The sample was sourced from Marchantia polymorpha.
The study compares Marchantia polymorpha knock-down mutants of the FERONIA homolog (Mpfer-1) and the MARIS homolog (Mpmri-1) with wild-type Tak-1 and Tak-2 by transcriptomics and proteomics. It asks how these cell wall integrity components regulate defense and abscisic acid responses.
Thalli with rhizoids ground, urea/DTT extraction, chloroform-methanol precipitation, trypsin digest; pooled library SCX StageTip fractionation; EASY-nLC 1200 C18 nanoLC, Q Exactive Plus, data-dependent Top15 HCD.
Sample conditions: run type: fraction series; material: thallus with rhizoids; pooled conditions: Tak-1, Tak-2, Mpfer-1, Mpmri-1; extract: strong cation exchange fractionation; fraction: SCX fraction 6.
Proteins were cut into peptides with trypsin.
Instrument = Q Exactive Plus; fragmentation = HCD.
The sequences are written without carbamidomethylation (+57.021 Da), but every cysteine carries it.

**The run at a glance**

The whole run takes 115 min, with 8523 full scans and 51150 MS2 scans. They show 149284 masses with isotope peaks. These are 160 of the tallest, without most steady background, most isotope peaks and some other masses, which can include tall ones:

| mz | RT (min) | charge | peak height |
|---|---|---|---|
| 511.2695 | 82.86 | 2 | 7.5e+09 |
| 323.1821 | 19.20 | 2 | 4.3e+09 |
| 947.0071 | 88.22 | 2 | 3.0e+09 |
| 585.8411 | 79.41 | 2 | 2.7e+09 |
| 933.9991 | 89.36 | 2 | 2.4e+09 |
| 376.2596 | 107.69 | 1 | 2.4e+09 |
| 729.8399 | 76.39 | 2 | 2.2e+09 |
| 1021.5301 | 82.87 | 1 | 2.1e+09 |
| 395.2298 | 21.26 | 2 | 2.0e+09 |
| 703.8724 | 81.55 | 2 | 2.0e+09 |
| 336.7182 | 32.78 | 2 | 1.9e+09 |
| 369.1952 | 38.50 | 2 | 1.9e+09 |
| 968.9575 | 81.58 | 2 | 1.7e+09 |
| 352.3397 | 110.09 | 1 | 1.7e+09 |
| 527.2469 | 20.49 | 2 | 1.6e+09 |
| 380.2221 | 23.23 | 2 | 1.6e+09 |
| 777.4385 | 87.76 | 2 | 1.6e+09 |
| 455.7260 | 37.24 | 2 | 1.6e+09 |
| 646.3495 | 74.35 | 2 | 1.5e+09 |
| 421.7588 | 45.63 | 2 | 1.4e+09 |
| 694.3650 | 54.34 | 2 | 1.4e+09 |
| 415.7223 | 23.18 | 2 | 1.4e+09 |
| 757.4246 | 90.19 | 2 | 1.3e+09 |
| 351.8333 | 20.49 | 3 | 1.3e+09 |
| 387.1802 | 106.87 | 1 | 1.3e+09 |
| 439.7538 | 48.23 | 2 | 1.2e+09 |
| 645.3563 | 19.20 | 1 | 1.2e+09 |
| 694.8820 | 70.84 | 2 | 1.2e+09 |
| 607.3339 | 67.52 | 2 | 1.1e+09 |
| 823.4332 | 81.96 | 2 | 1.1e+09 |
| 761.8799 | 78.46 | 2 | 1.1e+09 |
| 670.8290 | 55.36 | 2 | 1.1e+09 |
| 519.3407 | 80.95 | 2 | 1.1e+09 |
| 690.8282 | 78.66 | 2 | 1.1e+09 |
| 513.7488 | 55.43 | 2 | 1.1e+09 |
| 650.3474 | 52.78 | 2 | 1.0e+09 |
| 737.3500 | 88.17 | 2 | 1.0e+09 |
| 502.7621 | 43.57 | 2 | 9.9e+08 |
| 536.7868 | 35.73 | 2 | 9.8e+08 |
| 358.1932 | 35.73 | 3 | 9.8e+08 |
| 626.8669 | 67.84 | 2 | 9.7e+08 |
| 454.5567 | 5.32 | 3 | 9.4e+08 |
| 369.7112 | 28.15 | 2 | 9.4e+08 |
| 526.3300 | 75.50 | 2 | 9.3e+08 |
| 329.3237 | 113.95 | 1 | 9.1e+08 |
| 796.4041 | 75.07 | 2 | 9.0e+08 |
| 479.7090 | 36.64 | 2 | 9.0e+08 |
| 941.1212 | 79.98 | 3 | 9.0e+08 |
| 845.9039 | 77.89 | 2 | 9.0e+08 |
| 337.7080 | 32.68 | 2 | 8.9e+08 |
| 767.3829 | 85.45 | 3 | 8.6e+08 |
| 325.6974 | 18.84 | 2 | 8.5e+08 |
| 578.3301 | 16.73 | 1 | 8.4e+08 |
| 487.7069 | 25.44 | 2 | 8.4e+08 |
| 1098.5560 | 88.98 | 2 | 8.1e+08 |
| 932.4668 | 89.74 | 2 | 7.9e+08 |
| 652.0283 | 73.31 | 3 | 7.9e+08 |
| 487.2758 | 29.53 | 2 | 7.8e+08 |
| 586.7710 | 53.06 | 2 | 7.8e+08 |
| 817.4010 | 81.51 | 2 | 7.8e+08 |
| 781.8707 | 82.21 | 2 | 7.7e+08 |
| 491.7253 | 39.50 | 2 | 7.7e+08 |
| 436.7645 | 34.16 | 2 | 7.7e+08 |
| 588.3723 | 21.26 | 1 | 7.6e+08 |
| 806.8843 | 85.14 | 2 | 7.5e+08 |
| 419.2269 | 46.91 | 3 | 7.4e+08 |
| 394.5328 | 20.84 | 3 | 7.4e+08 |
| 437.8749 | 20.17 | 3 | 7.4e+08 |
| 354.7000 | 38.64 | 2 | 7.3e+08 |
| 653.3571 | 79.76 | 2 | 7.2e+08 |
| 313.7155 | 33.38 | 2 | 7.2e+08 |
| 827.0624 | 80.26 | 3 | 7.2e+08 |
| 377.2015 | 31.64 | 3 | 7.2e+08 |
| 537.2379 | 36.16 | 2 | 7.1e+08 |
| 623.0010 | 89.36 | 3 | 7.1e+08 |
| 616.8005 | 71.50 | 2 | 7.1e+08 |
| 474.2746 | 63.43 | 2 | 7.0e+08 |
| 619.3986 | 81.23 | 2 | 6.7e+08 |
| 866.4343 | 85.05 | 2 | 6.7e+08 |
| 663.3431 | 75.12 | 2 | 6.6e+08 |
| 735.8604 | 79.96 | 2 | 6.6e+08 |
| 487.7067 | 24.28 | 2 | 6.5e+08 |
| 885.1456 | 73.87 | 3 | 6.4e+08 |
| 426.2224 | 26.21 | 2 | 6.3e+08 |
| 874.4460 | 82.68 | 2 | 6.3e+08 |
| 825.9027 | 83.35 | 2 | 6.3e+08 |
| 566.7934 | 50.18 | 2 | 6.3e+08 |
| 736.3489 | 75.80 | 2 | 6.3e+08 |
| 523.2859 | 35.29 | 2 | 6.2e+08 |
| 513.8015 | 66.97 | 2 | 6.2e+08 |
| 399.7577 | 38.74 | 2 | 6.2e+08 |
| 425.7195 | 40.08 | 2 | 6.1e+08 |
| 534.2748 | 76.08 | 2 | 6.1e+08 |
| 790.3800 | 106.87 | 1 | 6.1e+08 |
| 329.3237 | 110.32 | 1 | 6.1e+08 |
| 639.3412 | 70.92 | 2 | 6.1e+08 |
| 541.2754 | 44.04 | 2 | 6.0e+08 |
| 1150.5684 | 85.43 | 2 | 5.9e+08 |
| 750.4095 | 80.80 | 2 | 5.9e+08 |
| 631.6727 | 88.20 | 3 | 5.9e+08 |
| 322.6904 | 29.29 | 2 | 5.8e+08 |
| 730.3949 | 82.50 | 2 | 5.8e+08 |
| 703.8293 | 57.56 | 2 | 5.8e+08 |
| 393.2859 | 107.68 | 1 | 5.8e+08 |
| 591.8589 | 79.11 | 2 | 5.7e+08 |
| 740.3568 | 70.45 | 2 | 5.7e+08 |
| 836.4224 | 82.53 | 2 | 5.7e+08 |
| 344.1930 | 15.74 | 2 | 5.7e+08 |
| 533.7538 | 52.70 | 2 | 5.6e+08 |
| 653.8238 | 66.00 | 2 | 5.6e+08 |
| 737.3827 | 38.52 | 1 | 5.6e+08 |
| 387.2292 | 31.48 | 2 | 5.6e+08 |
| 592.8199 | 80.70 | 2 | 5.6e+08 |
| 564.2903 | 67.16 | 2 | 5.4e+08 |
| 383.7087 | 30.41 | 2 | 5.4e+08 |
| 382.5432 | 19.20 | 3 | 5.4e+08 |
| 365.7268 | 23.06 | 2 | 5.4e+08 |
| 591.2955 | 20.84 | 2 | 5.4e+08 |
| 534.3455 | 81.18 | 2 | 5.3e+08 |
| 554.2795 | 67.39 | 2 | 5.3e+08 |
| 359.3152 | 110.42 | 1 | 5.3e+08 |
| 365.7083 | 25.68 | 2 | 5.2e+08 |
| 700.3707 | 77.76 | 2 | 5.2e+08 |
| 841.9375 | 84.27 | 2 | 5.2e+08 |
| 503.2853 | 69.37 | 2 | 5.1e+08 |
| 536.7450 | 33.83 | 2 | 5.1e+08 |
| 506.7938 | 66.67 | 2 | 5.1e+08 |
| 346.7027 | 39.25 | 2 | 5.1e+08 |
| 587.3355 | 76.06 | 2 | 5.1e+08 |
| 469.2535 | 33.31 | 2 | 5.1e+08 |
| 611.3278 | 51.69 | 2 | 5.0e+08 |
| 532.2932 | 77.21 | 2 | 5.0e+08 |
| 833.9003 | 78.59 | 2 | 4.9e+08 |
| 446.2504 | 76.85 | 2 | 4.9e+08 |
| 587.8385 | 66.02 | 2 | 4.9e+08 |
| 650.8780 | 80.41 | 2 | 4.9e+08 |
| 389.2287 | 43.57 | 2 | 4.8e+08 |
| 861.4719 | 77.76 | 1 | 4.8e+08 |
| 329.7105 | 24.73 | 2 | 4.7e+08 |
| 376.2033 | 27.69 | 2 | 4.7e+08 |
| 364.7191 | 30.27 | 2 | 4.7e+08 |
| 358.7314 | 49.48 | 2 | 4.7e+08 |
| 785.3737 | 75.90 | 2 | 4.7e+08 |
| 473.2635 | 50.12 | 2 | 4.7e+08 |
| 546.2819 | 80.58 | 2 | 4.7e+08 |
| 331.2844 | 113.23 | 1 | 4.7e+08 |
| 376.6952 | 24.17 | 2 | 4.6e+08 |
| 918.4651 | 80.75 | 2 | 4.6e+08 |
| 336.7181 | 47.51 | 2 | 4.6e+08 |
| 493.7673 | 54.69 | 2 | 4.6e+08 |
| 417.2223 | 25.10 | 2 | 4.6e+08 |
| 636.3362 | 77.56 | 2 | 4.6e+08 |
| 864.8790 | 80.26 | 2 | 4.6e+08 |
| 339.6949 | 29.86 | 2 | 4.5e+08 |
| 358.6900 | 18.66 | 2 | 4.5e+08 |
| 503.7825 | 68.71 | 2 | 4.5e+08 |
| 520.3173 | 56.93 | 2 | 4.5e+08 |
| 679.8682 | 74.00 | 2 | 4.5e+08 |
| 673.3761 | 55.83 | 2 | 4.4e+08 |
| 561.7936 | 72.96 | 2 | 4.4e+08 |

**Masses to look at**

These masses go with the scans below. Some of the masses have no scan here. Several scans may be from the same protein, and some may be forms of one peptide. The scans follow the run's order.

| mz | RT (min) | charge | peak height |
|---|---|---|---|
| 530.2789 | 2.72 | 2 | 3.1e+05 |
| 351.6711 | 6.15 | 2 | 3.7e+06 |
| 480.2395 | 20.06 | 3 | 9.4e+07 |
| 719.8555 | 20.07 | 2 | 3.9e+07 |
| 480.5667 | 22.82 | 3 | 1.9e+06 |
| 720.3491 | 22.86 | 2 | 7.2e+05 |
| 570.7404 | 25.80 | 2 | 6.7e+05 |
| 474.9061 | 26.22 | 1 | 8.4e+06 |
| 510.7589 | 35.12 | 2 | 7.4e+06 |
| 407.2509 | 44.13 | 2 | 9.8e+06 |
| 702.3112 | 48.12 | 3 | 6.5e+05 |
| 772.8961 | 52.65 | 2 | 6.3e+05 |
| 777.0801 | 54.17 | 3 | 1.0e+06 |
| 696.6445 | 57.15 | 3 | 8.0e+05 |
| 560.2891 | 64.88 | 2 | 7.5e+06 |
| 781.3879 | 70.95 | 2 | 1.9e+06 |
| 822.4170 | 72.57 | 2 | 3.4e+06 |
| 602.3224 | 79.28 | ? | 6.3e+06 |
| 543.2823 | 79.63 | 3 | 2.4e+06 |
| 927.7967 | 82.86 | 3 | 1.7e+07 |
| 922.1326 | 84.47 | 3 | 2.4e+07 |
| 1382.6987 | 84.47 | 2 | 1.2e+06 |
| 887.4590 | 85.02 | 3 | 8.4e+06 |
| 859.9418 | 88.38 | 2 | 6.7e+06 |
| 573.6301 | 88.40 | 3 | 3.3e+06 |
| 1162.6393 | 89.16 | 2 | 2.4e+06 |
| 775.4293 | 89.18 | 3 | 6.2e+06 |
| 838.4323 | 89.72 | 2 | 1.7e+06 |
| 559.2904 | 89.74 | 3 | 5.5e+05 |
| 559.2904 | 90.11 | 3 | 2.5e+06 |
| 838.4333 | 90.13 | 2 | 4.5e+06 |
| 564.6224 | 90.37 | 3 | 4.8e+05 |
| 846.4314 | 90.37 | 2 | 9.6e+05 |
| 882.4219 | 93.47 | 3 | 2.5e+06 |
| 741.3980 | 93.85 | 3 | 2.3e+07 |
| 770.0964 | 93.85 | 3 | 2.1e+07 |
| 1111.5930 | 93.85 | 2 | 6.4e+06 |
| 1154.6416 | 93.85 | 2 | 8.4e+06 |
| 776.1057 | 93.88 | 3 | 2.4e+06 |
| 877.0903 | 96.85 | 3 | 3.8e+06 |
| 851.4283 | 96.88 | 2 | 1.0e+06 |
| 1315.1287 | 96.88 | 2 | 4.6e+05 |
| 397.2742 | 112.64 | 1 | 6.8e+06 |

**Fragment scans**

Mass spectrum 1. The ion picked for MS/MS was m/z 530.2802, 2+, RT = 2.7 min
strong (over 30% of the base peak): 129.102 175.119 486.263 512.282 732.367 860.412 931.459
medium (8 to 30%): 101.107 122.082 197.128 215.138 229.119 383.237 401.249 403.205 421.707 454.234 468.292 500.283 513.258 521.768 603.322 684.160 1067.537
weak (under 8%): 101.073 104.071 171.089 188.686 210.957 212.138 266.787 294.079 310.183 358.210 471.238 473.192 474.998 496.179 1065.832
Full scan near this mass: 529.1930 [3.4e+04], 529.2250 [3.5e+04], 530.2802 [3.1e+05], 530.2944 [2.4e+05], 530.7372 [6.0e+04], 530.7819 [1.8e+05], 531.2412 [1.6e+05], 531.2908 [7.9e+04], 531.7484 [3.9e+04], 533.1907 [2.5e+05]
Top hit: KAQESINNR, 0.99
Peak labels: y1 (175.119); y3 (403.205); y5 (603.322); y6 (732.367); y7 (860.412); y8 (931.459); y7-H2O^2 (421.707); b3-H2O (310.183); a1 (101.107); precursor-NH3^2 (521.768); Imm-Q (101.073)

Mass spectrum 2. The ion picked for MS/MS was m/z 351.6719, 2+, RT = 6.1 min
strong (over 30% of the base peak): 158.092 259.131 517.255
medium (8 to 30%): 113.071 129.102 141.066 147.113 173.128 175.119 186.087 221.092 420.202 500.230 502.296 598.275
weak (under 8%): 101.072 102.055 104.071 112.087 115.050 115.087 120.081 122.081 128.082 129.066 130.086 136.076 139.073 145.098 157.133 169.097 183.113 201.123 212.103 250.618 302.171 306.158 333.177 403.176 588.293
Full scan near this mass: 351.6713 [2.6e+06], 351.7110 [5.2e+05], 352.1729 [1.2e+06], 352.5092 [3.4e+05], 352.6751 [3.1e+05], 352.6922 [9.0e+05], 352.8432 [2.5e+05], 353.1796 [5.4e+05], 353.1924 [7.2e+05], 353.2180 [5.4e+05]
Top hit: NAPSADK, 0.75; another sequence or form, 0.25
Peak labels: y1 (147.113); y3 (333.177); y4 (420.202); y5 (517.255); y5^2 (259.131); y6 (588.293); b2 (186.087); y1-H2O (129.102); y1-NH3 (130.086); y4-NH3 (403.176); y5-NH3 (500.230); y5-NH3^2 (250.618); a2 (158.092); internal AP (169.097)

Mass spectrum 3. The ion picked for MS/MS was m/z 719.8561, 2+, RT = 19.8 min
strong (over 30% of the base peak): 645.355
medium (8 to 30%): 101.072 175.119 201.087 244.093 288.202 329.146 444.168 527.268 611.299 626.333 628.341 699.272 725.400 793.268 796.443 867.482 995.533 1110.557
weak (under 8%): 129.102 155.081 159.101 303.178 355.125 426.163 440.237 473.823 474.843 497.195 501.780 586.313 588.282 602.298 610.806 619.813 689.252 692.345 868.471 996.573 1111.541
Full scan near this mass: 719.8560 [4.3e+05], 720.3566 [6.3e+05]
Top hit: AEQDQAAVVSHQR, 0.99
Peak labels: y1 (175.119); y2 (303.178); y3 (440.237); y4 (527.268); y5 (626.333); y6 (725.400); y7 (796.443); y8 (867.482); y9 (995.533); y10 (1110.557); y11^2 (619.813); b2 (201.087); b3 (329.146); b4 (444.168); y11-H2O^2 (610.806); y11-NH3^2 (611.299); b4-H2O (426.163); internal QD (244.093); Imm-Q (101.072)

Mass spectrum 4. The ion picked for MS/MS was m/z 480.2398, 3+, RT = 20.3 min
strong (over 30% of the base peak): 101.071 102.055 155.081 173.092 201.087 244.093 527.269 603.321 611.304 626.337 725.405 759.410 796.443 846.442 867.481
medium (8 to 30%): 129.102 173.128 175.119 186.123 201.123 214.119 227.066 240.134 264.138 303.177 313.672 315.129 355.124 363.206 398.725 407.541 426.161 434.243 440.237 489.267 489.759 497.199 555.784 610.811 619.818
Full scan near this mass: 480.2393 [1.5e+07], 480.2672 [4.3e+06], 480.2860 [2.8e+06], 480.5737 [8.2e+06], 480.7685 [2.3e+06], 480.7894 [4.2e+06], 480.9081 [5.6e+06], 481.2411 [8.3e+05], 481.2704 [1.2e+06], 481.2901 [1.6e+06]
Same neutral mass as scan 3, in a different charge state and at about the same time. Shared peaks include that scan's y2, y3, y4, y5, y6, y7, y8 and y11^2.
Top hit: AEQDQAAVVSHQR, 0.99
Peak labels: y1 (175.119); y2 (303.177); y3 (440.237); y4 (527.269); y4^2 (264.138); y5 (626.337); y5^2 (313.672); y6 (725.405); y6^2 (363.206); y7 (796.443); y7^2 (398.725); y8 (867.481); y8^2 (434.243); y10^2 (555.784); y11^2 (619.818); b2 (201.087); y9-H2O^2 (489.267); y9-NH3^2 (489.759); y11-H2O^2 (610.811); y11-NH3^2 (611.304); b4-H2O (426.161); a2 (173.092); internal QD (244.093); internal DQA (315.129); Imm-Q (101.071); Imm-E (102.055)

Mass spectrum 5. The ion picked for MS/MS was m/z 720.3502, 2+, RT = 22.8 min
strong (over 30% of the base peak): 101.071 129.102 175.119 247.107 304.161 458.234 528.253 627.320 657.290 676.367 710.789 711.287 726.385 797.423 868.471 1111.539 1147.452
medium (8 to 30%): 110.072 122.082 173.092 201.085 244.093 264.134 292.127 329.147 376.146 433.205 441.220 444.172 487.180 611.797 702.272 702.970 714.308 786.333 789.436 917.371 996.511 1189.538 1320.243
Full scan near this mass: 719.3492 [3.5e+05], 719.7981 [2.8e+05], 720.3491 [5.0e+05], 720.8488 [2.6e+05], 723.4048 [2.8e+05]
Compared with scan 3, the neutral mass is about 0.99 Da heavier. Shared peaks include that scan's b2, b3, b4 and y1. Moved by the same mass: scan 3's y2 to 304.161, y3 to 441.220, y4 to 528.253, y5 to 627.320, y6 to 726.385.
Top hit: AEQDQAAVVSHQ[Deamidated]R, 0.99
Peak labels: y1 (175.119); y2 (304.161); y3 (441.220); y4 (528.253); y5 (627.320); y6 (726.385); y7 (797.423); y8 (868.471); y9 (996.511); y10 (1111.539); b2 (201.085); b3 (329.147); b4 (444.172); b7 (714.308); y11-NH3^2 (611.797); a2 (173.092); internal QD (244.093); Imm-Q (101.071); Imm-H (110.072)

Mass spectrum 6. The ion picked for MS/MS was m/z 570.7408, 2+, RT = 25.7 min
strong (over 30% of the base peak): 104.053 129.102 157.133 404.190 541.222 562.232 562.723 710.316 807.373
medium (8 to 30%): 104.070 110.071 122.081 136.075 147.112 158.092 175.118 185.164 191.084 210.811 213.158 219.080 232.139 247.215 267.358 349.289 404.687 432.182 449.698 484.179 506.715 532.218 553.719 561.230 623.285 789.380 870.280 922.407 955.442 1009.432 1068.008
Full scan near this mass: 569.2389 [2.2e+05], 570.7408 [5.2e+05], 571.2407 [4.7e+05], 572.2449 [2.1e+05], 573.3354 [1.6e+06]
Top hit: MSDPSGNYGGR, 0.99
Peak labels: y1 (175.118); y2 (232.139); y6 (623.285); y7 (710.316); y8 (807.373); y8^2 (404.190); y9 (922.407); y10 (1009.432); b2 (219.080); y1-NH3 (158.092); a2 (191.084); precursor-NH3^2 (562.232); Imm-M (104.053); Imm-Y (136.075)

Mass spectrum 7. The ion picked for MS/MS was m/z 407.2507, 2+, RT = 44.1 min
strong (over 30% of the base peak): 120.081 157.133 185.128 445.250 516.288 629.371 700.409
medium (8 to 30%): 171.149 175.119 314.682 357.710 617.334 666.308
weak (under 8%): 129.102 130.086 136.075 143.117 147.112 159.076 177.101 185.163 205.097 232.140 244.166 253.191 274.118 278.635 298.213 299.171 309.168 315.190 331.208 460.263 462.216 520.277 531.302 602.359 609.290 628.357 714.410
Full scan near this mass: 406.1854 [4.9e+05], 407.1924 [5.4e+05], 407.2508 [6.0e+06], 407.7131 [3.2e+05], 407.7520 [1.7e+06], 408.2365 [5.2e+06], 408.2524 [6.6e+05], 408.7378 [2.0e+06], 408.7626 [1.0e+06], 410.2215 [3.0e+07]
Top hit: LAIANVGR, 0.99
Peak labels: y1 (175.119); y2 (232.140); y3 (331.208); y4 (445.250); y5 (516.288); y6 (629.371); y6^2 (315.190); y7 (700.409); b2 (185.128); b3 (298.213); a2 (157.133); internal IAN (299.171)

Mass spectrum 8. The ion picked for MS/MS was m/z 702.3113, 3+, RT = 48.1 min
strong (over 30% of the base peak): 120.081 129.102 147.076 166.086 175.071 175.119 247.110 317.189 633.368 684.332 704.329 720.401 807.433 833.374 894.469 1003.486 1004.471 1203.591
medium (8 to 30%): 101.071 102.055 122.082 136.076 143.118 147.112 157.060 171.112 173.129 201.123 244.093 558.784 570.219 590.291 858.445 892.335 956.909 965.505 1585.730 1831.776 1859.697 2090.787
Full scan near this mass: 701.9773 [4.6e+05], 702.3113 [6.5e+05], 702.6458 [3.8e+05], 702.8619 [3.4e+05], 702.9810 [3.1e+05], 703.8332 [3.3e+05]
Top hit: SSSEDKENM[Oxidation]DASSSPLTFR isolated at M+1, 0.90
Peak labels: y1 (175.119); y5 (633.368); y5^2 (317.189); y6 (720.401); y7 (807.433); y8 (894.469); y9 (965.505); b2 (175.071); b10^2 (570.219); b2-H2O (157.060); b3-H2O (244.093); a2 (147.076); Imm-E (102.055); Imm-F (120.081)

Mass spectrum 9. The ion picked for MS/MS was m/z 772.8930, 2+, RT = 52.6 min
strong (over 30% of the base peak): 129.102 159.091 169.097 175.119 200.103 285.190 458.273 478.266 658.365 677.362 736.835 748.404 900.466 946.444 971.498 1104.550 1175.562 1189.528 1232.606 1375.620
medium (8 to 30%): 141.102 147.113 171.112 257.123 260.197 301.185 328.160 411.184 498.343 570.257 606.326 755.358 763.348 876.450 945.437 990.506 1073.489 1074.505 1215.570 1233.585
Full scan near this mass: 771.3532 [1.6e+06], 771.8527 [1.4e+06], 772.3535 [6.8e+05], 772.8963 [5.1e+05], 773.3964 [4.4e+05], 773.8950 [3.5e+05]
Top hit: AGAIGANNQAAQSMLK, 0.99
Peak labels: y1 (147.113); y2 (260.197); y4 (478.266); y5 (606.326); y6 (677.362); y7 (748.404); y8 (876.450); y9 (990.506); y10 (1104.550); y11 (1175.562); y12 (1232.606); b3 (200.103); y1-H2O (129.102); y12-NH3 (1215.570)

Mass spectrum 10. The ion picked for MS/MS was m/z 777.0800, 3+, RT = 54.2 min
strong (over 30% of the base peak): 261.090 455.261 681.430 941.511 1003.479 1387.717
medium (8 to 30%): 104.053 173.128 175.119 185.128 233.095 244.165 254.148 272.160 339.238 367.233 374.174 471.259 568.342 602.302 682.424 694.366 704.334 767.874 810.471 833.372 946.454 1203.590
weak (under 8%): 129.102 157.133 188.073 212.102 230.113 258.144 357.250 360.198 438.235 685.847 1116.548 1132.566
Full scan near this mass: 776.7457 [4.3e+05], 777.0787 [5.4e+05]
Top hit: no confident match

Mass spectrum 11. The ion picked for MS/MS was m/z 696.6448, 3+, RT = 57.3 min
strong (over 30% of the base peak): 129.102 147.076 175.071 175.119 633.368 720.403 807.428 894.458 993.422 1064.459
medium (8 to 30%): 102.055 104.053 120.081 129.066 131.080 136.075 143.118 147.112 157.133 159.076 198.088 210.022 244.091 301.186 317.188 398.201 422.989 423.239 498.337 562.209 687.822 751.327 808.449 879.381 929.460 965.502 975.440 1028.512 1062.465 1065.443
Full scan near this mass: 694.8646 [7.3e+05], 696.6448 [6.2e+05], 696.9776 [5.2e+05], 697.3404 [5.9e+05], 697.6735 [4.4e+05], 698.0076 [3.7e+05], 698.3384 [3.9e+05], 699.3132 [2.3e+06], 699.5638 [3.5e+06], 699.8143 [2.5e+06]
Top hit: SSSEDKENMDASSSPLTFR, 0.90
Peak labels: y1 (175.119); y3 (423.239); y5 (633.368); y5^2 (317.188); y6 (720.403); y7 (807.428); y8 (894.458); y9 (965.502); b2 (175.071); b10^2 (562.209); b3-H2O (244.091); a2 (147.076); internal AS-CO (131.080); internal AS (159.076); Imm-E (102.055); Imm-M (104.053); Imm-F (120.081)

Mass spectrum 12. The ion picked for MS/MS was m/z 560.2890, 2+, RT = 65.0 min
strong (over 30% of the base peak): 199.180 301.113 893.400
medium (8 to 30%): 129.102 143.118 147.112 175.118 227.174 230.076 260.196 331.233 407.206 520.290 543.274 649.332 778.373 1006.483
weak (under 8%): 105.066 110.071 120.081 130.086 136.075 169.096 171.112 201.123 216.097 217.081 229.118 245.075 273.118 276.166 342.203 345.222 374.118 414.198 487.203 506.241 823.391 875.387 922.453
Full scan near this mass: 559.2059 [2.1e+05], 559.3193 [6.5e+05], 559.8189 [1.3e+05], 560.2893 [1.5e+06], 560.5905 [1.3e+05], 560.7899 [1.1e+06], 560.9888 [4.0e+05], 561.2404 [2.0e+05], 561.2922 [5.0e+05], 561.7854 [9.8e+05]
Top hit: LLDEEIMTR, 0.99
Peak labels: y1 (175.118); y2 (276.166); y3 (407.206); y4 (520.290); y5 (649.332); y6 (778.373); y7 (893.400); y8 (1006.483); b2 (227.174); b3 (342.203); y7-H2O (875.387); a2 (199.180); internal LD-CO (201.123); internal DE-CO (217.081); internal LD (229.118); internal DE (245.075); internal DEE (374.118); internal LDEE (487.203)

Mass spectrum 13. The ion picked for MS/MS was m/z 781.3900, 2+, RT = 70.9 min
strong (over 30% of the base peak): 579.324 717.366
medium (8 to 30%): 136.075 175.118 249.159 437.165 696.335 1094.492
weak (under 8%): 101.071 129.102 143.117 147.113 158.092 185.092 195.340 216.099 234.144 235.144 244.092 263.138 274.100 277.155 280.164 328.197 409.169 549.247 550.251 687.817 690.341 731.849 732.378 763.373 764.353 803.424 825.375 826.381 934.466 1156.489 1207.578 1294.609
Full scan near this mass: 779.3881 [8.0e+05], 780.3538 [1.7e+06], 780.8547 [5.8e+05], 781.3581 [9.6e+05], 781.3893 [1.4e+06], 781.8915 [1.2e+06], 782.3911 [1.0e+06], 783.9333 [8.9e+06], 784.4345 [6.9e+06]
Top hit: VAPSICMAQELQSK, 0.99
Peak labels: y1 (147.113); y2 (234.144); y7 (803.424); y8 (934.466); y9 (1094.492); y10 (1207.578); y11 (1294.609); y12^2 (696.335); y13^2 (731.849); y1-H2O (129.102); y12-NH3^2 (687.817); a2 (143.117); Imm-Q (101.071)

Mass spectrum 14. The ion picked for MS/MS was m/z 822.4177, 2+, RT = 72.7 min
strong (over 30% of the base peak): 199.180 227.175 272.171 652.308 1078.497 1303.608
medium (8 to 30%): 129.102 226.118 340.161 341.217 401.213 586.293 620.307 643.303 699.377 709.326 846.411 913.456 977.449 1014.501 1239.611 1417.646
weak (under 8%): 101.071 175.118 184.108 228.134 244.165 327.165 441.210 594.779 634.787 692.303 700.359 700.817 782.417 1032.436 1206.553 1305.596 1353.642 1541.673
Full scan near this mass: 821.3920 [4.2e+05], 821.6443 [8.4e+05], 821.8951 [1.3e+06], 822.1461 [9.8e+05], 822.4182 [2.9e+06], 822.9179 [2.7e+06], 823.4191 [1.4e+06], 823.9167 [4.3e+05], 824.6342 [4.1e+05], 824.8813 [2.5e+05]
Top hit: LINPQTMM[Oxidation]LGQEPR, 0.98
Peak labels: y1 (175.118); y2 (272.171); y3 (401.213); y5 (586.293); y6 (699.377); y7 (846.411); y8 (977.449); y9 (1078.497); y10 (1206.553); y11 (1303.608); y11^2 (652.308); y12 (1417.646); y12^2 (709.326); b2 (227.175); b3 (341.217); y7-CH4SO (782.417); y8-CH4SO (913.456); y9-CH4SO (1014.501); y10-H2O^2 (594.779); y11-CH4SO (1239.611); y11-CH4SO^2 (620.307); y11-H2O^2 (643.303); y12-NH3^2 (700.817); a2 (199.180); internal PQ (226.118); internal IN (228.134); internal PQT (327.165); internal NPQ (340.161); internal NPQT (441.210); Imm-Q (101.071)

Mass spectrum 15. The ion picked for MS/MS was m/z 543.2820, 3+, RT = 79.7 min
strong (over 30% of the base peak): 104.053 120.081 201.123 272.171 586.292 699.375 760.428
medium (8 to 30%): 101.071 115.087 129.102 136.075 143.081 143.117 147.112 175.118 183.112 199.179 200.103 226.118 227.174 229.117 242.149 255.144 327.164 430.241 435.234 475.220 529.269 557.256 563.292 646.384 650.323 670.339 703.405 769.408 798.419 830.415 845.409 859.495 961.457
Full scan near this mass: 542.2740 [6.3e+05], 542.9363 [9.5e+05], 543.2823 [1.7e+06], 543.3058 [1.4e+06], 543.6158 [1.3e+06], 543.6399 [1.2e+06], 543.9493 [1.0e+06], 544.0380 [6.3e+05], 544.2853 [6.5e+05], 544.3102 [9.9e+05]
Relative to scan 14, the neutral mass is about 16.00 Da lighter. Recurring here: that scan's b2, y1, y2, y5 and y6. Shifted by that mass: scan 14's y7 to 830.415, y8 to 961.457.
Top hit: LINPQTMMLGQEPR, 0.99
Peak labels: y1 (175.118); y2 (272.171); y4 (529.269); y5 (586.292); y6 (699.375); y7 (830.415); y8 (961.457); b2 (227.174); b7 (798.419); y2-NH3 (255.144); a2 (199.179); internal PQT (327.164); Imm-Q (101.071); Imm-M (104.053)

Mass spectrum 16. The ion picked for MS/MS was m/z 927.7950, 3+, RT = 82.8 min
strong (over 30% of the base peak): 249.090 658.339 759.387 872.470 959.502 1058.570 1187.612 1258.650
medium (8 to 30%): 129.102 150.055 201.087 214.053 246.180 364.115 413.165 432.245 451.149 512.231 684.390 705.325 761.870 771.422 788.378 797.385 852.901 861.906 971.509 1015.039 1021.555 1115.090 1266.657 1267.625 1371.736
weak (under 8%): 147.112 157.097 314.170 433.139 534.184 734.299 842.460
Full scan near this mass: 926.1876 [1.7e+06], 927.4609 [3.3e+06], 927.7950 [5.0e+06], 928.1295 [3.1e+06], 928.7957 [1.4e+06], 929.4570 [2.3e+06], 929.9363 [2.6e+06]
Top hit: TM[Oxidation]DSTSLSAEKLELAEVSLTPEGEVK isolated at M+1, 0.99
Peak labels: y1 (147.112); y2 (246.180); y4 (432.245); y6 (658.339); y7 (759.387); y8 (872.470); y9 (959.502); y10 (1058.570); y11 (1187.612); y12 (1258.650); y13 (1371.736); y19^2 (1015.039); y21^2 (1115.090); y24^2 (1266.657); b2 (249.090); b3 (364.115); b4 (451.149); b13^2 (705.325); b14^2 (761.870); b15^2 (797.385); b16^2 (861.906); y1-H2O (129.102); b4-H2O (433.139); b5-H2O (534.184); b7-H2O (734.299); b15-H2O^2 (788.378); b16-H2O^2 (852.901); internal AE (201.087); internal ELA (314.170); internal PEGE (413.165); internal PEGEV (512.231)

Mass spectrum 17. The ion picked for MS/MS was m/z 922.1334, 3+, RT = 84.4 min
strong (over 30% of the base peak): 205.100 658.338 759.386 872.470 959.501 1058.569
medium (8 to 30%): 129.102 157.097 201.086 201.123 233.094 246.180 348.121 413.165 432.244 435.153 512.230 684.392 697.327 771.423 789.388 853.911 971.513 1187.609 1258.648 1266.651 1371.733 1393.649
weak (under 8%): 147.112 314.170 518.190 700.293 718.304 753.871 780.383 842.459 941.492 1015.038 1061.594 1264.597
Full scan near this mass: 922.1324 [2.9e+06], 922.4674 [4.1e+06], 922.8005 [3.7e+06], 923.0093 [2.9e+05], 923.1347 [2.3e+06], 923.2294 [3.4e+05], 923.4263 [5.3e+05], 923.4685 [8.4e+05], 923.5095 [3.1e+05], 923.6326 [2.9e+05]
Top hit: TMDSTSLSAEKLELAEVSLTPEGEVK, 0.99
Peak labels: y1 (147.112); y2 (246.180); y4 (432.244); y6 (658.338); y7 (759.386); y8 (872.470); y9 (959.501); y10 (1058.569); y11 (1187.609); y12 (1258.648); y13 (1371.733); y18^2 (971.513); y19^2 (1015.038); y24^2 (1266.651); b2 (233.094); b3 (348.121); b4 (435.153); b12 (1264.597); b13 (1393.649); b13^2 (697.327); b14^2 (753.871); b15^2 (789.388); b16^2 (853.911); y1-H2O (129.102); y9-H2O (941.492); b5-H2O (518.190); b7-H2O (718.304); b15-H2O^2 (780.383); a2 (205.100); internal AE (201.086); internal SL (201.123); internal ELA (314.170); internal PEGE (413.165); internal PEGEV (512.230)

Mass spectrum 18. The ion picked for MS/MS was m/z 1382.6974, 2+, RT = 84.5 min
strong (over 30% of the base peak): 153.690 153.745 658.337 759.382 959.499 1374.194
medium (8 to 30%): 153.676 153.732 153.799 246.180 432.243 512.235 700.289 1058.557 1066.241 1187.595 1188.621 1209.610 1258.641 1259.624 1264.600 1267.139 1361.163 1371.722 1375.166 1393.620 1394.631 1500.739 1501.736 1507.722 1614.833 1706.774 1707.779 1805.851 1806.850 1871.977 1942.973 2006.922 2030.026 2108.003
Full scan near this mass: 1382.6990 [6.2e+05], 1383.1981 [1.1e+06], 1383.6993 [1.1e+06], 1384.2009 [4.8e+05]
Same neutral mass as scan 17, in a different charge state and at about the same time. The peaks in common include scan 17's y4, y6, y7, y9, y10, y11, y12 and y13.
Top hit: TMDSTSLSAEKLELAEVSLTPEGEVK, 0.90
Peak labels: y2 (246.180); y4 (432.243); y6 (658.337); y7 (759.382); y9 (959.499); y10 (1058.557); y11 (1187.595); y12 (1258.641); y13 (1371.722); b12 (1264.600); b13 (1393.620); b17 (1805.851); b13+i (1394.631); b17+i (1806.850)

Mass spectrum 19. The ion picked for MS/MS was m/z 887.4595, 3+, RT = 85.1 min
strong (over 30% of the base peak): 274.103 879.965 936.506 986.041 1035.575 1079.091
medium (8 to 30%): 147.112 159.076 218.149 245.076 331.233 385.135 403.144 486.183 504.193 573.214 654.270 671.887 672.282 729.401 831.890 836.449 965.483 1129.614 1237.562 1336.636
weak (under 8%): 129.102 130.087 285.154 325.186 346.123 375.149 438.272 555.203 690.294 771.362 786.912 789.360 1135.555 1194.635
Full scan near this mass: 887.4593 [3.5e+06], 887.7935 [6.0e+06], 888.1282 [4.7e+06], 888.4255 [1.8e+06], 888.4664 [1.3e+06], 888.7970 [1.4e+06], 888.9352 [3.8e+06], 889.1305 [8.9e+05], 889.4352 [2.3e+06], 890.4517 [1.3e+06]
Top hit: TGDETSVVISVDDGIRPTTSLADLAK, 0.99
Peak labels: y1 (147.112); y2 (218.149); y3 (331.233); y13^2 (671.887); y14^2 (729.401); y15^2 (786.912); y16^2 (836.449); y17^2 (879.965); y18^2 (936.506); y19^2 (986.041); y20^2 (1035.575); y21^2 (1079.091); y22^2 (1129.614); b2 (159.076); b3 (274.103); b4 (403.144); b5 (504.193); b7 (690.294); b8 (789.360); y1-H2O (129.102); y1-NH3 (130.087); b4-H2O (385.135); b5-H2O (486.183); b6-H2O (573.214); b7-H2O (672.282); a4 (375.149); internal DE (245.076); internal DET (346.123)

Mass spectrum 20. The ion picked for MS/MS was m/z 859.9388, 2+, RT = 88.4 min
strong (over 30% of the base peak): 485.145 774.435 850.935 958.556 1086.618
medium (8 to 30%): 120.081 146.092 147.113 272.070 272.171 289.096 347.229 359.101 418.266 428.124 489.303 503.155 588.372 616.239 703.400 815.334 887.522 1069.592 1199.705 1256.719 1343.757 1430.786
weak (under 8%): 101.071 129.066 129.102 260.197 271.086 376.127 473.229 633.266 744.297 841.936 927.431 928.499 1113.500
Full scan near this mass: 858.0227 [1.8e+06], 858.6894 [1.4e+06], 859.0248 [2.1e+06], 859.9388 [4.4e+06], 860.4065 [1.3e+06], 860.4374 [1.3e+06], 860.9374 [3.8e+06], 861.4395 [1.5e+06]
Top hit: QCSSGLQAIADVAASIK, 0.99
Peak labels: y1 (147.113); y2 (260.197); y3 (347.229); y4 (418.266); y5 (489.303); y6 (588.372); y7 (703.400); y8 (774.435); y9 (887.522); y10 (958.556); y11 (1086.618); y12 (1199.705); y13 (1256.719); y14 (1343.757); y15 (1430.786); b2 (289.096); b3 (376.127); b6 (633.266); y1-H2O (129.102); y11-NH3 (1069.592); b2-H2O (271.086); b2-NH3 (272.070); b3-NH3 (359.101); b5-NH3 (503.155); b6-NH3 (616.239); b7-NH3 (744.297); b8-NH3 (815.334); b9-H2O (927.431); b11-H2O (1113.500); a1 (101.071); precursor-H2O^2 (850.935)

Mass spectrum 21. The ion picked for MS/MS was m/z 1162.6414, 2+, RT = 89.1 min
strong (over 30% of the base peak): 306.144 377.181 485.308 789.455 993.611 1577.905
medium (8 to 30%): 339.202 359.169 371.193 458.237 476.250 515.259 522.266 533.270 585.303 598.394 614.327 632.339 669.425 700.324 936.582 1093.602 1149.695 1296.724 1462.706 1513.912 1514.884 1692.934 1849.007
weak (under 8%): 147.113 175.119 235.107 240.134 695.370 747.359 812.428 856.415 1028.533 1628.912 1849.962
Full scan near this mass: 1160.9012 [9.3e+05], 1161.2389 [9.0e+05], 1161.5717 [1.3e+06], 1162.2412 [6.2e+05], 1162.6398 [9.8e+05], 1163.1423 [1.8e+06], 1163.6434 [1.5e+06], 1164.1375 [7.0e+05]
Top hit: SFAAVGVDPAIM[Oxidation]GVGPAVAIPAAVK, 0.99
Peak labels: y1 (147.113); y5 (485.308); y6 (598.394); y7 (669.425); y10 (936.582); y11 (993.611); y13 (1149.695); y14 (1296.724); y17 (1577.905); y17^2 (789.455); y18 (1692.934); y20 (1849.007); b2 (235.107); b3 (306.144); b4 (377.181); b5 (476.250); b6 (533.270); b7 (632.339); b8 (747.359); b11 (1028.533); y17-CH4SO (1513.912); b4-H2O (359.169); b5-H2O (458.237); b6-H2O (515.259); b7-H2O (614.327); internal PAA (240.134); internal PAVA (339.202); internal VGVD (371.193); internal PAIM[Oxidation]GV (585.303)

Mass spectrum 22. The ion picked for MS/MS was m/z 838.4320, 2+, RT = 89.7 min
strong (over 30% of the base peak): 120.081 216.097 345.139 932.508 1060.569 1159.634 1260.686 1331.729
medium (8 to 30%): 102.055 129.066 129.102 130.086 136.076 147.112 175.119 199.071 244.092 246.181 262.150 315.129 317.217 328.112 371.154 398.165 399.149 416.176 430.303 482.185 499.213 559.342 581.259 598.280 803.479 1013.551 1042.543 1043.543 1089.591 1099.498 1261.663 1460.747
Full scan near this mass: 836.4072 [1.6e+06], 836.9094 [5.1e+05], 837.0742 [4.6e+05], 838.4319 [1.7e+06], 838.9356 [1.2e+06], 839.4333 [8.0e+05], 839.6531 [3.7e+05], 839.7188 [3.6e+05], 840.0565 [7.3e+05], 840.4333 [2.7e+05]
Top hit: TNEATVQEMLELAVK, 0.99
Peak labels: y1 (147.112); y2 (246.181); y3 (317.217); y4 (430.303); y5 (559.342); y7 (803.479); y8 (932.508); y9 (1060.569); y10 (1159.634); y11 (1260.686); y12 (1331.729); y13 (1460.747); b2 (216.097); b3 (345.139); b4 (416.176); y1-H2O (129.102); y1-NH3 (130.086); y9-H2O (1042.543); y9-NH3 (1043.543); b2-NH3 (199.071); b3-NH3 (328.112); b4-H2O (398.165); b4-NH3 (399.149); b5-H2O (499.213); b6-H2O (598.280); b10-H2O (1099.498); internal NE (244.092); internal NEA (315.129); Imm-E (102.055)

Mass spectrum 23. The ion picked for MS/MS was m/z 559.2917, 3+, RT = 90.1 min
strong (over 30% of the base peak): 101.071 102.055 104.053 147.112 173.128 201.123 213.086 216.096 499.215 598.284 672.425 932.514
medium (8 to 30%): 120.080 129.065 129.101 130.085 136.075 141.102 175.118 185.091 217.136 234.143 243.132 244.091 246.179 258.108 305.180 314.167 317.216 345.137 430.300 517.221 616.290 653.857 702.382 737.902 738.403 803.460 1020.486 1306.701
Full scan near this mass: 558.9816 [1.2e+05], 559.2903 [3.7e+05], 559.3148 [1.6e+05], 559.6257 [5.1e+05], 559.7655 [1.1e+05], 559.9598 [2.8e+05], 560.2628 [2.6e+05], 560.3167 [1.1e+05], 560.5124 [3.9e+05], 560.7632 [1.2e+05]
Same neutral mass as scan 22, in a different charge state and at about the same time. Recurring here: scan 22's b2, b3, y1, y2, y3, y4 and y8.
Top hit: TNEATVQEMLELAVK, 0.99
Peak labels: y1 (147.112); y2 (246.179); y3 (317.216); y4 (430.300); y6 (672.425); y7 (803.460); y8 (932.514); b2 (216.096); b3 (345.137); b5 (517.221); b6 (616.290); y1-H2O (129.101); y1-NH3 (130.085); b5-H2O (499.215); b6-H2O (598.284); internal TV-CO (173.128); internal TV (201.123); internal LE (243.132); internal NE (244.091); internal QE (258.108); internal ELA (314.167); Imm-Q (101.071); Imm-E (102.055); Imm-M (104.053)

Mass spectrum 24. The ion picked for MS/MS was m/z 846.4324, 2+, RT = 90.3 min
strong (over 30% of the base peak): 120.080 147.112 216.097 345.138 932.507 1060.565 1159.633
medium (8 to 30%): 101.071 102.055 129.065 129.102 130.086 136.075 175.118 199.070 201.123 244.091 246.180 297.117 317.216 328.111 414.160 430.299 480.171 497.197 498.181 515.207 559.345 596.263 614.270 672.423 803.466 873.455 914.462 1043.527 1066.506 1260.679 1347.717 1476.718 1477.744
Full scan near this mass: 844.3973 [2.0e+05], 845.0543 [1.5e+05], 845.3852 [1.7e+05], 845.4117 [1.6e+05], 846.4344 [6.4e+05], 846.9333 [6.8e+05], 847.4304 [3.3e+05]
Top hit: TNESTVQEMLELAVK, 0.99
Peak labels: y1 (147.112); y2 (246.180); y3 (317.216); y4 (430.299); y5 (559.345); y6 (672.423); y7 (803.466); y8 (932.507); y9 (1060.565); y10 (1159.633); y11 (1260.679); y12 (1347.717); b2 (216.097); b3 (345.138); y1-H2O (129.102); y1-NH3 (130.086); b2-NH3 (199.070); b3-NH3 (328.111); b4-H2O (414.160); b5-H2O (515.207); b6-H2O (614.270); internal TV (201.123); internal NE (244.091); Imm-Q (101.071); Imm-E (102.055)

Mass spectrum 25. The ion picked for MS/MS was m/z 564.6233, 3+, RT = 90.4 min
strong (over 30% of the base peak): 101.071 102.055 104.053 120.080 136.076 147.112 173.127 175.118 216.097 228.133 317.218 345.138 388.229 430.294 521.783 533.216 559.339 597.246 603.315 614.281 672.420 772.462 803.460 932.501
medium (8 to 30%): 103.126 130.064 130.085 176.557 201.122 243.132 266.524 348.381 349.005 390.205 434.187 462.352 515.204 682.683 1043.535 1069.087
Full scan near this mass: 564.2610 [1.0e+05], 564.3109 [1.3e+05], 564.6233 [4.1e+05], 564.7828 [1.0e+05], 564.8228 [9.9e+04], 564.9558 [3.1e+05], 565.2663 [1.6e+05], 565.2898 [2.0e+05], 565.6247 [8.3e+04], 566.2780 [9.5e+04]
Same neutral mass as scan 24, at another charge and at about the same time. The peaks in common include that scan's b3, y1, y3, y4, y5, y6, y7 and y8.
Top hit: TNESTVQEMLELAVK, 0.99
Peak labels: y1 (147.112); y3 (317.218); y4 (430.294); y5 (559.339); y6 (672.420); y7 (803.460); y8 (932.501); b2 (216.097); b3 (345.138); b5 (533.216); y1-NH3 (130.085); y9-NH3 (1043.535); y9-H2O^2 (521.783); b5-H2O (515.204); b6-H2O (614.281); internal TV-CO (173.127); internal TV (201.122); internal VQ (228.133); internal LE (243.132); Imm-Q (101.071); Imm-E (102.055); Imm-M (104.053)

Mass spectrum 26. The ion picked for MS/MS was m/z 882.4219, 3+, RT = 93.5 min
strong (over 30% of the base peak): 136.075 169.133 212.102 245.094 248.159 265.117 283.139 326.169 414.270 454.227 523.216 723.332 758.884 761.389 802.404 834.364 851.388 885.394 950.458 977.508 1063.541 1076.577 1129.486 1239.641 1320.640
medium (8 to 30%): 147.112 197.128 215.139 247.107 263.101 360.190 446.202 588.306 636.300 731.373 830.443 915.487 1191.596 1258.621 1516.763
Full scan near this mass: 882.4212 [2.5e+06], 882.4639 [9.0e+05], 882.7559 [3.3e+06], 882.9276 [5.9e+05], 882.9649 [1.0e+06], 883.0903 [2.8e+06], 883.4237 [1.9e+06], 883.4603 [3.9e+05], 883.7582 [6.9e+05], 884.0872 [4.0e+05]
Top hit: YTLSYQEPM[Oxidation]PVEQLVQSLCDTK, 0.99
Peak labels: y1 (147.112); y2 (248.159); y4 (523.216); y5 (636.300); y6 (723.332); y7 (851.388); y8 (950.458); y9 (1063.541); y10 (1191.596); y11 (1320.640); y13 (1516.763); y13^2 (758.884); b2 (265.117); b7 (885.394); b9 (1129.486); y7-NH3 (834.364); b2-H2O (247.107); b3-H2O (360.190); internal PV-CO (169.133); internal PV (197.128); internal TL (215.139); internal PM[Oxidation] (245.094); internal PVE (326.169); internal PVEQ (454.227); Imm-Y (136.075)
Probable co-eluting peptide: FDATADDLIDVIEGNR/2 at m/z 882.43, with b2 (263.101); y5 (588.306); y7 (802.404); y8 (915.487); y11 (1258.621)

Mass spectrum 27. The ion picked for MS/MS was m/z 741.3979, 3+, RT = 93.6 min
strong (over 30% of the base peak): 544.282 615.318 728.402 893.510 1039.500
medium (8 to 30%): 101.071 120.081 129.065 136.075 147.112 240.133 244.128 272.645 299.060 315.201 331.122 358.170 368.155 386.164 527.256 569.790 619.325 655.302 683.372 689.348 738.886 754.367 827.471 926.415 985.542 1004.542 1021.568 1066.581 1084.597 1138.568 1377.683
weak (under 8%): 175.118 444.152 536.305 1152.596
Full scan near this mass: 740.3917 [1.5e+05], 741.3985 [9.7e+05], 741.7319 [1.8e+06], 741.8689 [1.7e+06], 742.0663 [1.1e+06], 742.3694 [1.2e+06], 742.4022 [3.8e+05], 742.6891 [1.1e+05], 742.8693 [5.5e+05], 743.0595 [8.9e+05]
Top hit: SGVNPAEVGDIVVGTVLAPGSQR, 0.99
Peak labels: y1 (175.118); y5 (544.282); y5^2 (272.645); y6 (615.318); y7 (728.402); y8 (827.471); y10 (985.542); y11 (1084.597); b3 (244.128); b4 (358.170); b7 (655.302); b8 (754.367); b10 (926.415); b11 (1039.500); b12 (1138.568); y5-NH3 (527.256); b15-H2O (1377.683); Imm-Q (101.071)
Probable co-eluting peptide: GADSMQPLFEFLK/2 at m/z 741.87, with b2 (129.065); y1 (147.112); b4 (331.122); y4 (536.305); y5 (683.372); y7 (893.510); y8 (1021.568)

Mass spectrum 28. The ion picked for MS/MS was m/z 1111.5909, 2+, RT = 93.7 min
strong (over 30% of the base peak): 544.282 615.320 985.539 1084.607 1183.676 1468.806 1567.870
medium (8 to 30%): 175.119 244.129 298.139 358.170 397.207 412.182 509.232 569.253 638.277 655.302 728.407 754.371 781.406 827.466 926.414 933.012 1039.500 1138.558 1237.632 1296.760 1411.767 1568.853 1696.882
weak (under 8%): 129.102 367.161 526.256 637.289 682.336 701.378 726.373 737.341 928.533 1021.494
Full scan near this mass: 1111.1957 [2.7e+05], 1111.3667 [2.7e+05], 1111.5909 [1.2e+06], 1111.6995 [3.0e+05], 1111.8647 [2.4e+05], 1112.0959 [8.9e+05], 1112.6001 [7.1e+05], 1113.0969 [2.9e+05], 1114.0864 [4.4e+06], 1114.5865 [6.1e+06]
The same neutral mass as scan 27, at another charge and at about the same time. Recurring here: scan 27's b12, y1, y5, y6, y7, y8, y10 and y11.
Top hit: SGVNPAEVGDIVVGTVLAPGSQR, 0.99
Peak labels: y1 (175.119); y5 (544.282); y6 (615.320); y7 (728.407); y8 (827.466); y10 (985.539); y11 (1084.607); y12 (1183.676); y13 (1296.760); y14 (1411.767); y15 (1468.806); y16 (1567.870); y19^2 (933.012); b3 (244.129); b4 (358.170); b6 (526.256); b7 (655.302); b8 (754.371); b10 (926.414); b11 (1039.500); b12 (1138.558); b13 (1237.632); b6-NH3 (509.232); b7-H2O (637.289); b7-NH3 (638.277); b8-NH3 (737.341); b11-H2O (1021.494); a8 (726.373); internal PAE (298.139); internal PAEV (397.207); internal NPAE (412.182); internal PAEVGD (569.253)

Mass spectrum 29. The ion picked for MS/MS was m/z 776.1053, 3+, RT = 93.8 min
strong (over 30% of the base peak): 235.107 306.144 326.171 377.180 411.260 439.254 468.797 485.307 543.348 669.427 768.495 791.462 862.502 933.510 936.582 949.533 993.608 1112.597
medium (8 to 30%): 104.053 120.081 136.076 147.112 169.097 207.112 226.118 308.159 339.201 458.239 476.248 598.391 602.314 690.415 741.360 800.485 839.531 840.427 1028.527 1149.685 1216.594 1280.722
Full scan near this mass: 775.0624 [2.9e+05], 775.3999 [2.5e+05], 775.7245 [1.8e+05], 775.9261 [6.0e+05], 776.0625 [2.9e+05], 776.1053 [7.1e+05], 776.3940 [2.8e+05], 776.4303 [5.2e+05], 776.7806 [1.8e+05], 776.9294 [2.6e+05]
Top hit: SFAAVGVDPAIM[Oxidation]GVGPAVAIPAAVK isolated at M+2, 0.85; SFAAVGVDP[Oxidation]AIMGVGPAVAIPAAVK isolated at M+2, 0.05
Peak labels for the first candidate: y1 (147.112); y5 (485.307); y6 (598.391); y7 (669.427); y8 (768.495); y9 (839.531); y10 (936.582); y10^2 (468.797); y11 (993.608); y13 (1149.685); b2 (235.107); b3 (306.144); b4 (377.180); b5 (476.248); b11 (1028.527); b5-H2O (458.239); a2 (207.112); internal PA (169.097); internal GPA (226.118); internal PAVA (339.201); Imm-M (104.053); Imm-F (120.081)

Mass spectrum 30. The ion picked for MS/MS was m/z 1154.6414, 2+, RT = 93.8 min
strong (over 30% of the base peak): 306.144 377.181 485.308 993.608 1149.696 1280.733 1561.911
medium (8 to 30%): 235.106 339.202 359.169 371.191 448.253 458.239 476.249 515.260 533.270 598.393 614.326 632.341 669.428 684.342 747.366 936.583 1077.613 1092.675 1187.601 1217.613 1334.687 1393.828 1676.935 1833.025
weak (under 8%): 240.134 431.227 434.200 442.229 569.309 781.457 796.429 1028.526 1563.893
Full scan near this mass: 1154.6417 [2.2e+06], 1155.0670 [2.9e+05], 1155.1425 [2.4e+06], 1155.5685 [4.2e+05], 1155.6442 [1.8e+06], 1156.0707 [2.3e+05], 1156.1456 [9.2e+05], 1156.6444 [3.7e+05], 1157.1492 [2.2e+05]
Against scan 21, the neutral mass is about 16.00 Da lighter. The peaks in common include scan 21's b7, b8, y5, y6, y7, y10, y11 and y13. Moved by the same mass, divided by the ion's charge: scan 21's y14 to 1280.733, y17 to 1561.911, y17^2 to 781.457, y18 to 1676.935, y20 to 1833.025.
Top hit: SFAAVGVDPAIMGVGPAVAIPAAVK, 0.99
Peak labels: y5 (485.308); y6 (598.393); y7 (669.428); y10 (936.583); y11 (993.608); y12 (1092.675); y13 (1149.696); y14 (1280.733); y15 (1393.828); y17 (1561.911); y17^2 (781.457); y18 (1676.935); y20 (1833.025); b2 (235.106); b3 (306.144); b4 (377.181); b5 (476.249); b6 (533.270); b7 (632.341); b8 (747.366); b4-H2O (359.169); b5-H2O (458.239); b6-H2O (515.260); b7-H2O (614.326); a5 (448.253); internal PAA (240.134); internal PAVA (339.202); internal VGVD (371.191); internal PAIMGV (569.309)

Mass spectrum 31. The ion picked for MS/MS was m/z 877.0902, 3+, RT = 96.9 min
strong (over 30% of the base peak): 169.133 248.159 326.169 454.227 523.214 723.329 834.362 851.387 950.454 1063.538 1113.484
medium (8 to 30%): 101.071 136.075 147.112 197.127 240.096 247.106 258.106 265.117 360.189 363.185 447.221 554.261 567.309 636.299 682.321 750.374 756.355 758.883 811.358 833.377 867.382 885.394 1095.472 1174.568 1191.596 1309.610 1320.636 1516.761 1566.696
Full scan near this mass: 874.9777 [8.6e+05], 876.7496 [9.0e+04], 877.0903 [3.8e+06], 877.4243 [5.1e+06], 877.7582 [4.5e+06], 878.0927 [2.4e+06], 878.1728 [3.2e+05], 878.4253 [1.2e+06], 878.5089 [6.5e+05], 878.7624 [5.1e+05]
Relative to scan 26, this peptide measures about 16.00 Da lighter. The peaks in common include that scan's y6, y7, y8, y9, y10, y11, y13 and y13^2. Shifted by that mass: scan 26's b9 to 1113.484.
Top hit: YTLSYQEPMPVEQLVQSLCDTK, 0.99
Peak labels: y1 (147.112); y2 (248.159); y3 (363.185); y4 (523.214); y5 (636.299); y6 (723.329); y7 (851.387); y8 (950.454); y9 (1063.538); y10 (1191.596); y11 (1320.636); y13 (1516.761); y13^2 (758.883); b2 (265.117); b6 (756.355); b7 (885.394); b9 (1113.484); b11 (1309.610); b13 (1566.696); y7-H2O (833.377); y7-NH3 (834.362); y10-NH3 (1174.568); y13-NH3^2 (750.374); b2-H2O (247.106); b3-H2O (360.189); b4-H2O (447.221); b7-H2O (867.382); b9-H2O (1095.472); internal PV-CO (169.133); internal PV (197.127); internal QE-H2O (240.096); internal QE (258.106); internal PVE (326.169); internal PVEQ (454.227); internal PMPVE (554.261); internal PVEQL (567.309); internal PMPVEQ (682.321); Imm-Q (101.071); Imm-Y (136.075)

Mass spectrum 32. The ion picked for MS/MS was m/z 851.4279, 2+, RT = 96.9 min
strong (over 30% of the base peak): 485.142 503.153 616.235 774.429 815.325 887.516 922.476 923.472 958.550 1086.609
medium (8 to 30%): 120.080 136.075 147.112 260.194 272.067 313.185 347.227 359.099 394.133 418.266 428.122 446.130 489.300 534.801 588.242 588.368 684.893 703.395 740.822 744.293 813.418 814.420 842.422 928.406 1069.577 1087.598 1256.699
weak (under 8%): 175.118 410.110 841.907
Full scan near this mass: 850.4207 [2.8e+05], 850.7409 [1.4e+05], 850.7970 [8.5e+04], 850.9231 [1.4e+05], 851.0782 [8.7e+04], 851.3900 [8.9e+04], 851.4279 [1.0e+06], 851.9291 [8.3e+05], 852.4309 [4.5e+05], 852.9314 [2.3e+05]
Relative to scan 20, the neutral mass is about 17.02 Da lighter. Shared peaks include that scan's y5, y6, y7, y8, y9, y10, y11 and y13. Shifted by that mass: scan 20's b2 to 272.067, b3 to 359.099, b6 to 616.235.
Top hit: [Gln->pyro-Glu]-QCSSGLQAIADVAASIK, 0.99
Peak labels: y1 (147.112); y2 (260.194); y3 (347.227); y4 (418.266); y5 (489.300); y6 (588.368); y7 (703.395); y8 (774.429); y9 (887.516); y10 (958.550); y11 (1086.609); y13 (1256.699); b2 (272.067); b3 (359.099); b4 (446.130); b5 (503.153); b6 (616.235); b7 (744.293); b8 (815.325); b9 (928.406); y11-NH3 (1069.577); y11-H2O^2 (534.801); b4-H2O (428.122); b5-H2O (485.142); a6 (588.242); precursor-H2O^2 (842.422); internal LQA (313.185)

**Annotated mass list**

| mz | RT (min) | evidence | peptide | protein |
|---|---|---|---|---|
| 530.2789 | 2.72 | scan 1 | KAQESINNR | Ribosomal protein eL8/eL30/eS12/Gadd45 domain-containing protein (A0A176WNZ1) |
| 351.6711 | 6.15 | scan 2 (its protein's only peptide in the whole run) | NAPSADK (uncertain) | YDG domain-containing protein (A0A176WCV9), if the peptide is right (rests on one peptide) |
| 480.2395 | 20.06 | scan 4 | AEQDQAAVVSHQR | acetyl-CoA C-acyltransferase (A0A176WKD8) |
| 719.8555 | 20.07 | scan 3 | AEQDQAAVVSHQR | acetyl-CoA C-acyltransferase (A0A176WKD8) |
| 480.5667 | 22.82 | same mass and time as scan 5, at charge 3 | AEQDQAAVVSHQ[Deamidated]R | acetyl-CoA C-acyltransferase (A0A176WKD8) |
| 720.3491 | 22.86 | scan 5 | AEQDQAAVVSHQ[Deamidated]R | acetyl-CoA C-acyltransferase (A0A176WKD8) |
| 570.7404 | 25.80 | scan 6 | MSDPSGNYGGR | Proteasome subunit alpha type (A0A176VQG1) |
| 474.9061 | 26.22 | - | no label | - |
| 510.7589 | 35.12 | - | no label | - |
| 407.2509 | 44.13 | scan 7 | LAIANVGR | MPN domain-containing protein (A0A176WMZ9) |
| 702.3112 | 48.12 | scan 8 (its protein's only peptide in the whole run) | SSSEDKENM[Oxidation]DASSSPLTFR isolated at M+1 | Ribosomal RNA large subunit methyltransferase K/L-like methyltransferase domain-containing protein (A0AAF6BZS8) (rests on one peptide) |
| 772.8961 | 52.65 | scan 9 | AGAIGANNQAAQSMLK | Proteasome subunit alpha type (A0A176VQG1) |
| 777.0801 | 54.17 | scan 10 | no label | - |
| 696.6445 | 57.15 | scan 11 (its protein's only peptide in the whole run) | SSSEDKENMDASSSPLTFR | Ribosomal RNA large subunit methyltransferase K/L-like methyltransferase domain-containing protein (A0AAF6BZS8) (rests on one peptide) |
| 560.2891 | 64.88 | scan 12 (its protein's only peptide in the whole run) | LLDEEIMTR | PA domain-containing protein (A0A176VGA4) (rests on one peptide) |
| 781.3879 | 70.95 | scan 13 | VAPSICMAQELQSK | acetyl-CoA C-acyltransferase (A0A176WKD8) |
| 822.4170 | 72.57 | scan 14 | LINPQTMM[Oxidation]LGQEPR | MPN domain-containing protein (A0A176WMZ9) |
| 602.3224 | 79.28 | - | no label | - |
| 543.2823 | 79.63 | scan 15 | LINPQTMMLGQEPR | MPN domain-containing protein (A0A176WMZ9) |
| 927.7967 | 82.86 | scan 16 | TM[Oxidation]DSTSLSAEKLELAEVSLTPEGEVK isolated at M+1 | Proteasome subunit alpha type (A0A176VQG1) |
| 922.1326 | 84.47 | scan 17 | TMDSTSLSAEKLELAEVSLTPEGEVK | Proteasome subunit alpha type (A0A176VQG1) |
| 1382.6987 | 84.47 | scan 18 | TMDSTSLSAEKLELAEVSLTPEGEVK | Proteasome subunit alpha type (A0A176VQG1) |
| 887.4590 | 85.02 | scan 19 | TGDETSVVISVDDGIRPTTSLADLAK | acetyl-CoA C-acyltransferase (A0A176WKD8) |
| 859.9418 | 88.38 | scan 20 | QCSSGLQAIADVAASIK | acetyl-CoA C-acyltransferase (A0A176WKD8) |
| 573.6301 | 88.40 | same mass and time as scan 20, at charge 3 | QCSSGLQAIADVAASIK | acetyl-CoA C-acyltransferase (A0A176WKD8) |
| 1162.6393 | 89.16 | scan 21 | SFAAVGVDPAIM[Oxidation]GVGPAVAIPAAVK | acetyl-CoA C-acyltransferase (A0A176WKD8) |
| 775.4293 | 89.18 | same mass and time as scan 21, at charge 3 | SFAAVGVDPAIM[Oxidation]GVGPAVAIPAAVK | acetyl-CoA C-acyltransferase (A0A176WKD8) |
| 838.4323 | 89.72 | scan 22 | TNEATVQEMLELAVK | a variant or close relative of MPN domain-containing protein (A0A176WMZ9) |
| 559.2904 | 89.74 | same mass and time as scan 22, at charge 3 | TNEATVQEMLELAVK | a variant or close relative of MPN domain-containing protein (A0A176WMZ9) |
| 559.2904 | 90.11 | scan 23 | TNEATVQEMLELAVK | a variant or close relative of MPN domain-containing protein (A0A176WMZ9) |
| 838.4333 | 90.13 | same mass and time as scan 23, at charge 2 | TNEATVQEMLELAVK | a variant or close relative of MPN domain-containing protein (A0A176WMZ9) |
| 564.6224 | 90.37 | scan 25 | TNESTVQEMLELAVK | MPN domain-containing protein (A0A176WMZ9) |
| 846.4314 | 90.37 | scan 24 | TNESTVQEMLELAVK | MPN domain-containing protein (A0A176WMZ9) |
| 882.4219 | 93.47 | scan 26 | YTLSYQEPM[Oxidation]PVEQLVQSLCDTK | Proteasome subunit alpha type (A0A176VQG1) |
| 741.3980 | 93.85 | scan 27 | SGVNPAEVGDIVVGTVLAPGSQR | acetyl-CoA C-acyltransferase (A0A176WKD8) |
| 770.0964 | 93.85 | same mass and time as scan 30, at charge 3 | SFAAVGVDPAIMGVGPAVAIPAAVK | acetyl-CoA C-acyltransferase (A0A176WKD8) |
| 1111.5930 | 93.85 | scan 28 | SGVNPAEVGDIVVGTVLAPGSQR | acetyl-CoA C-acyltransferase (A0A176WKD8) |
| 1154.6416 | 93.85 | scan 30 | SFAAVGVDPAIMGVGPAVAIPAAVK | acetyl-CoA C-acyltransferase (A0A176WKD8) |
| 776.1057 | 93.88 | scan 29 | SFAAVGVDPAIM[Oxidation]GVGPAVAIPAAVK isolated at M+2 (site uncertain) | acetyl-CoA C-acyltransferase (A0A176WKD8) |
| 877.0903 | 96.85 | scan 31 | YTLSYQEPMPVEQLVQSLCDTK | Proteasome subunit alpha type (A0A176VQG1) |
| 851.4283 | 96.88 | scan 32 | [Gln->pyro-Glu]-QCSSGLQAIADVAASIK | acetyl-CoA C-acyltransferase (A0A176WKD8) |
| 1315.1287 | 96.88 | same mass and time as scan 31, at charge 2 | YTLSYQEPMPVEQLVQSLCDTK | Proteasome subunit alpha type (A0A176VQG1) |
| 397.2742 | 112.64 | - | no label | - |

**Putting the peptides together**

- Scans 3, 4, 5, 13, 19, 20, 21, 27, 28, 29, 30 and 32: 6 peptides of acetyl-CoA C-acyltransferase (AXG93_4085s1170, A0A176WKD8). These scans cover residues 94-107, 154-176, 201-217, 276-288, 314-339 and 386-410 of its 526 residues.
- Scans 6, 9, 16, 17, 18, 26 and 31: 4 peptides of Proteasome subunit alpha type (AXG93_3163s1050, A0A176VQG1). These scans cover residues 97-118, 149-159, 161-176 and 199-224 of its 250 residues.
- Scans 7, 14, 15, 22, 23, 24 and 25: 4 peptides of MPN domain-containing protein (AXG93_4142s1060, A0A176WMZ9) or of its close relatives.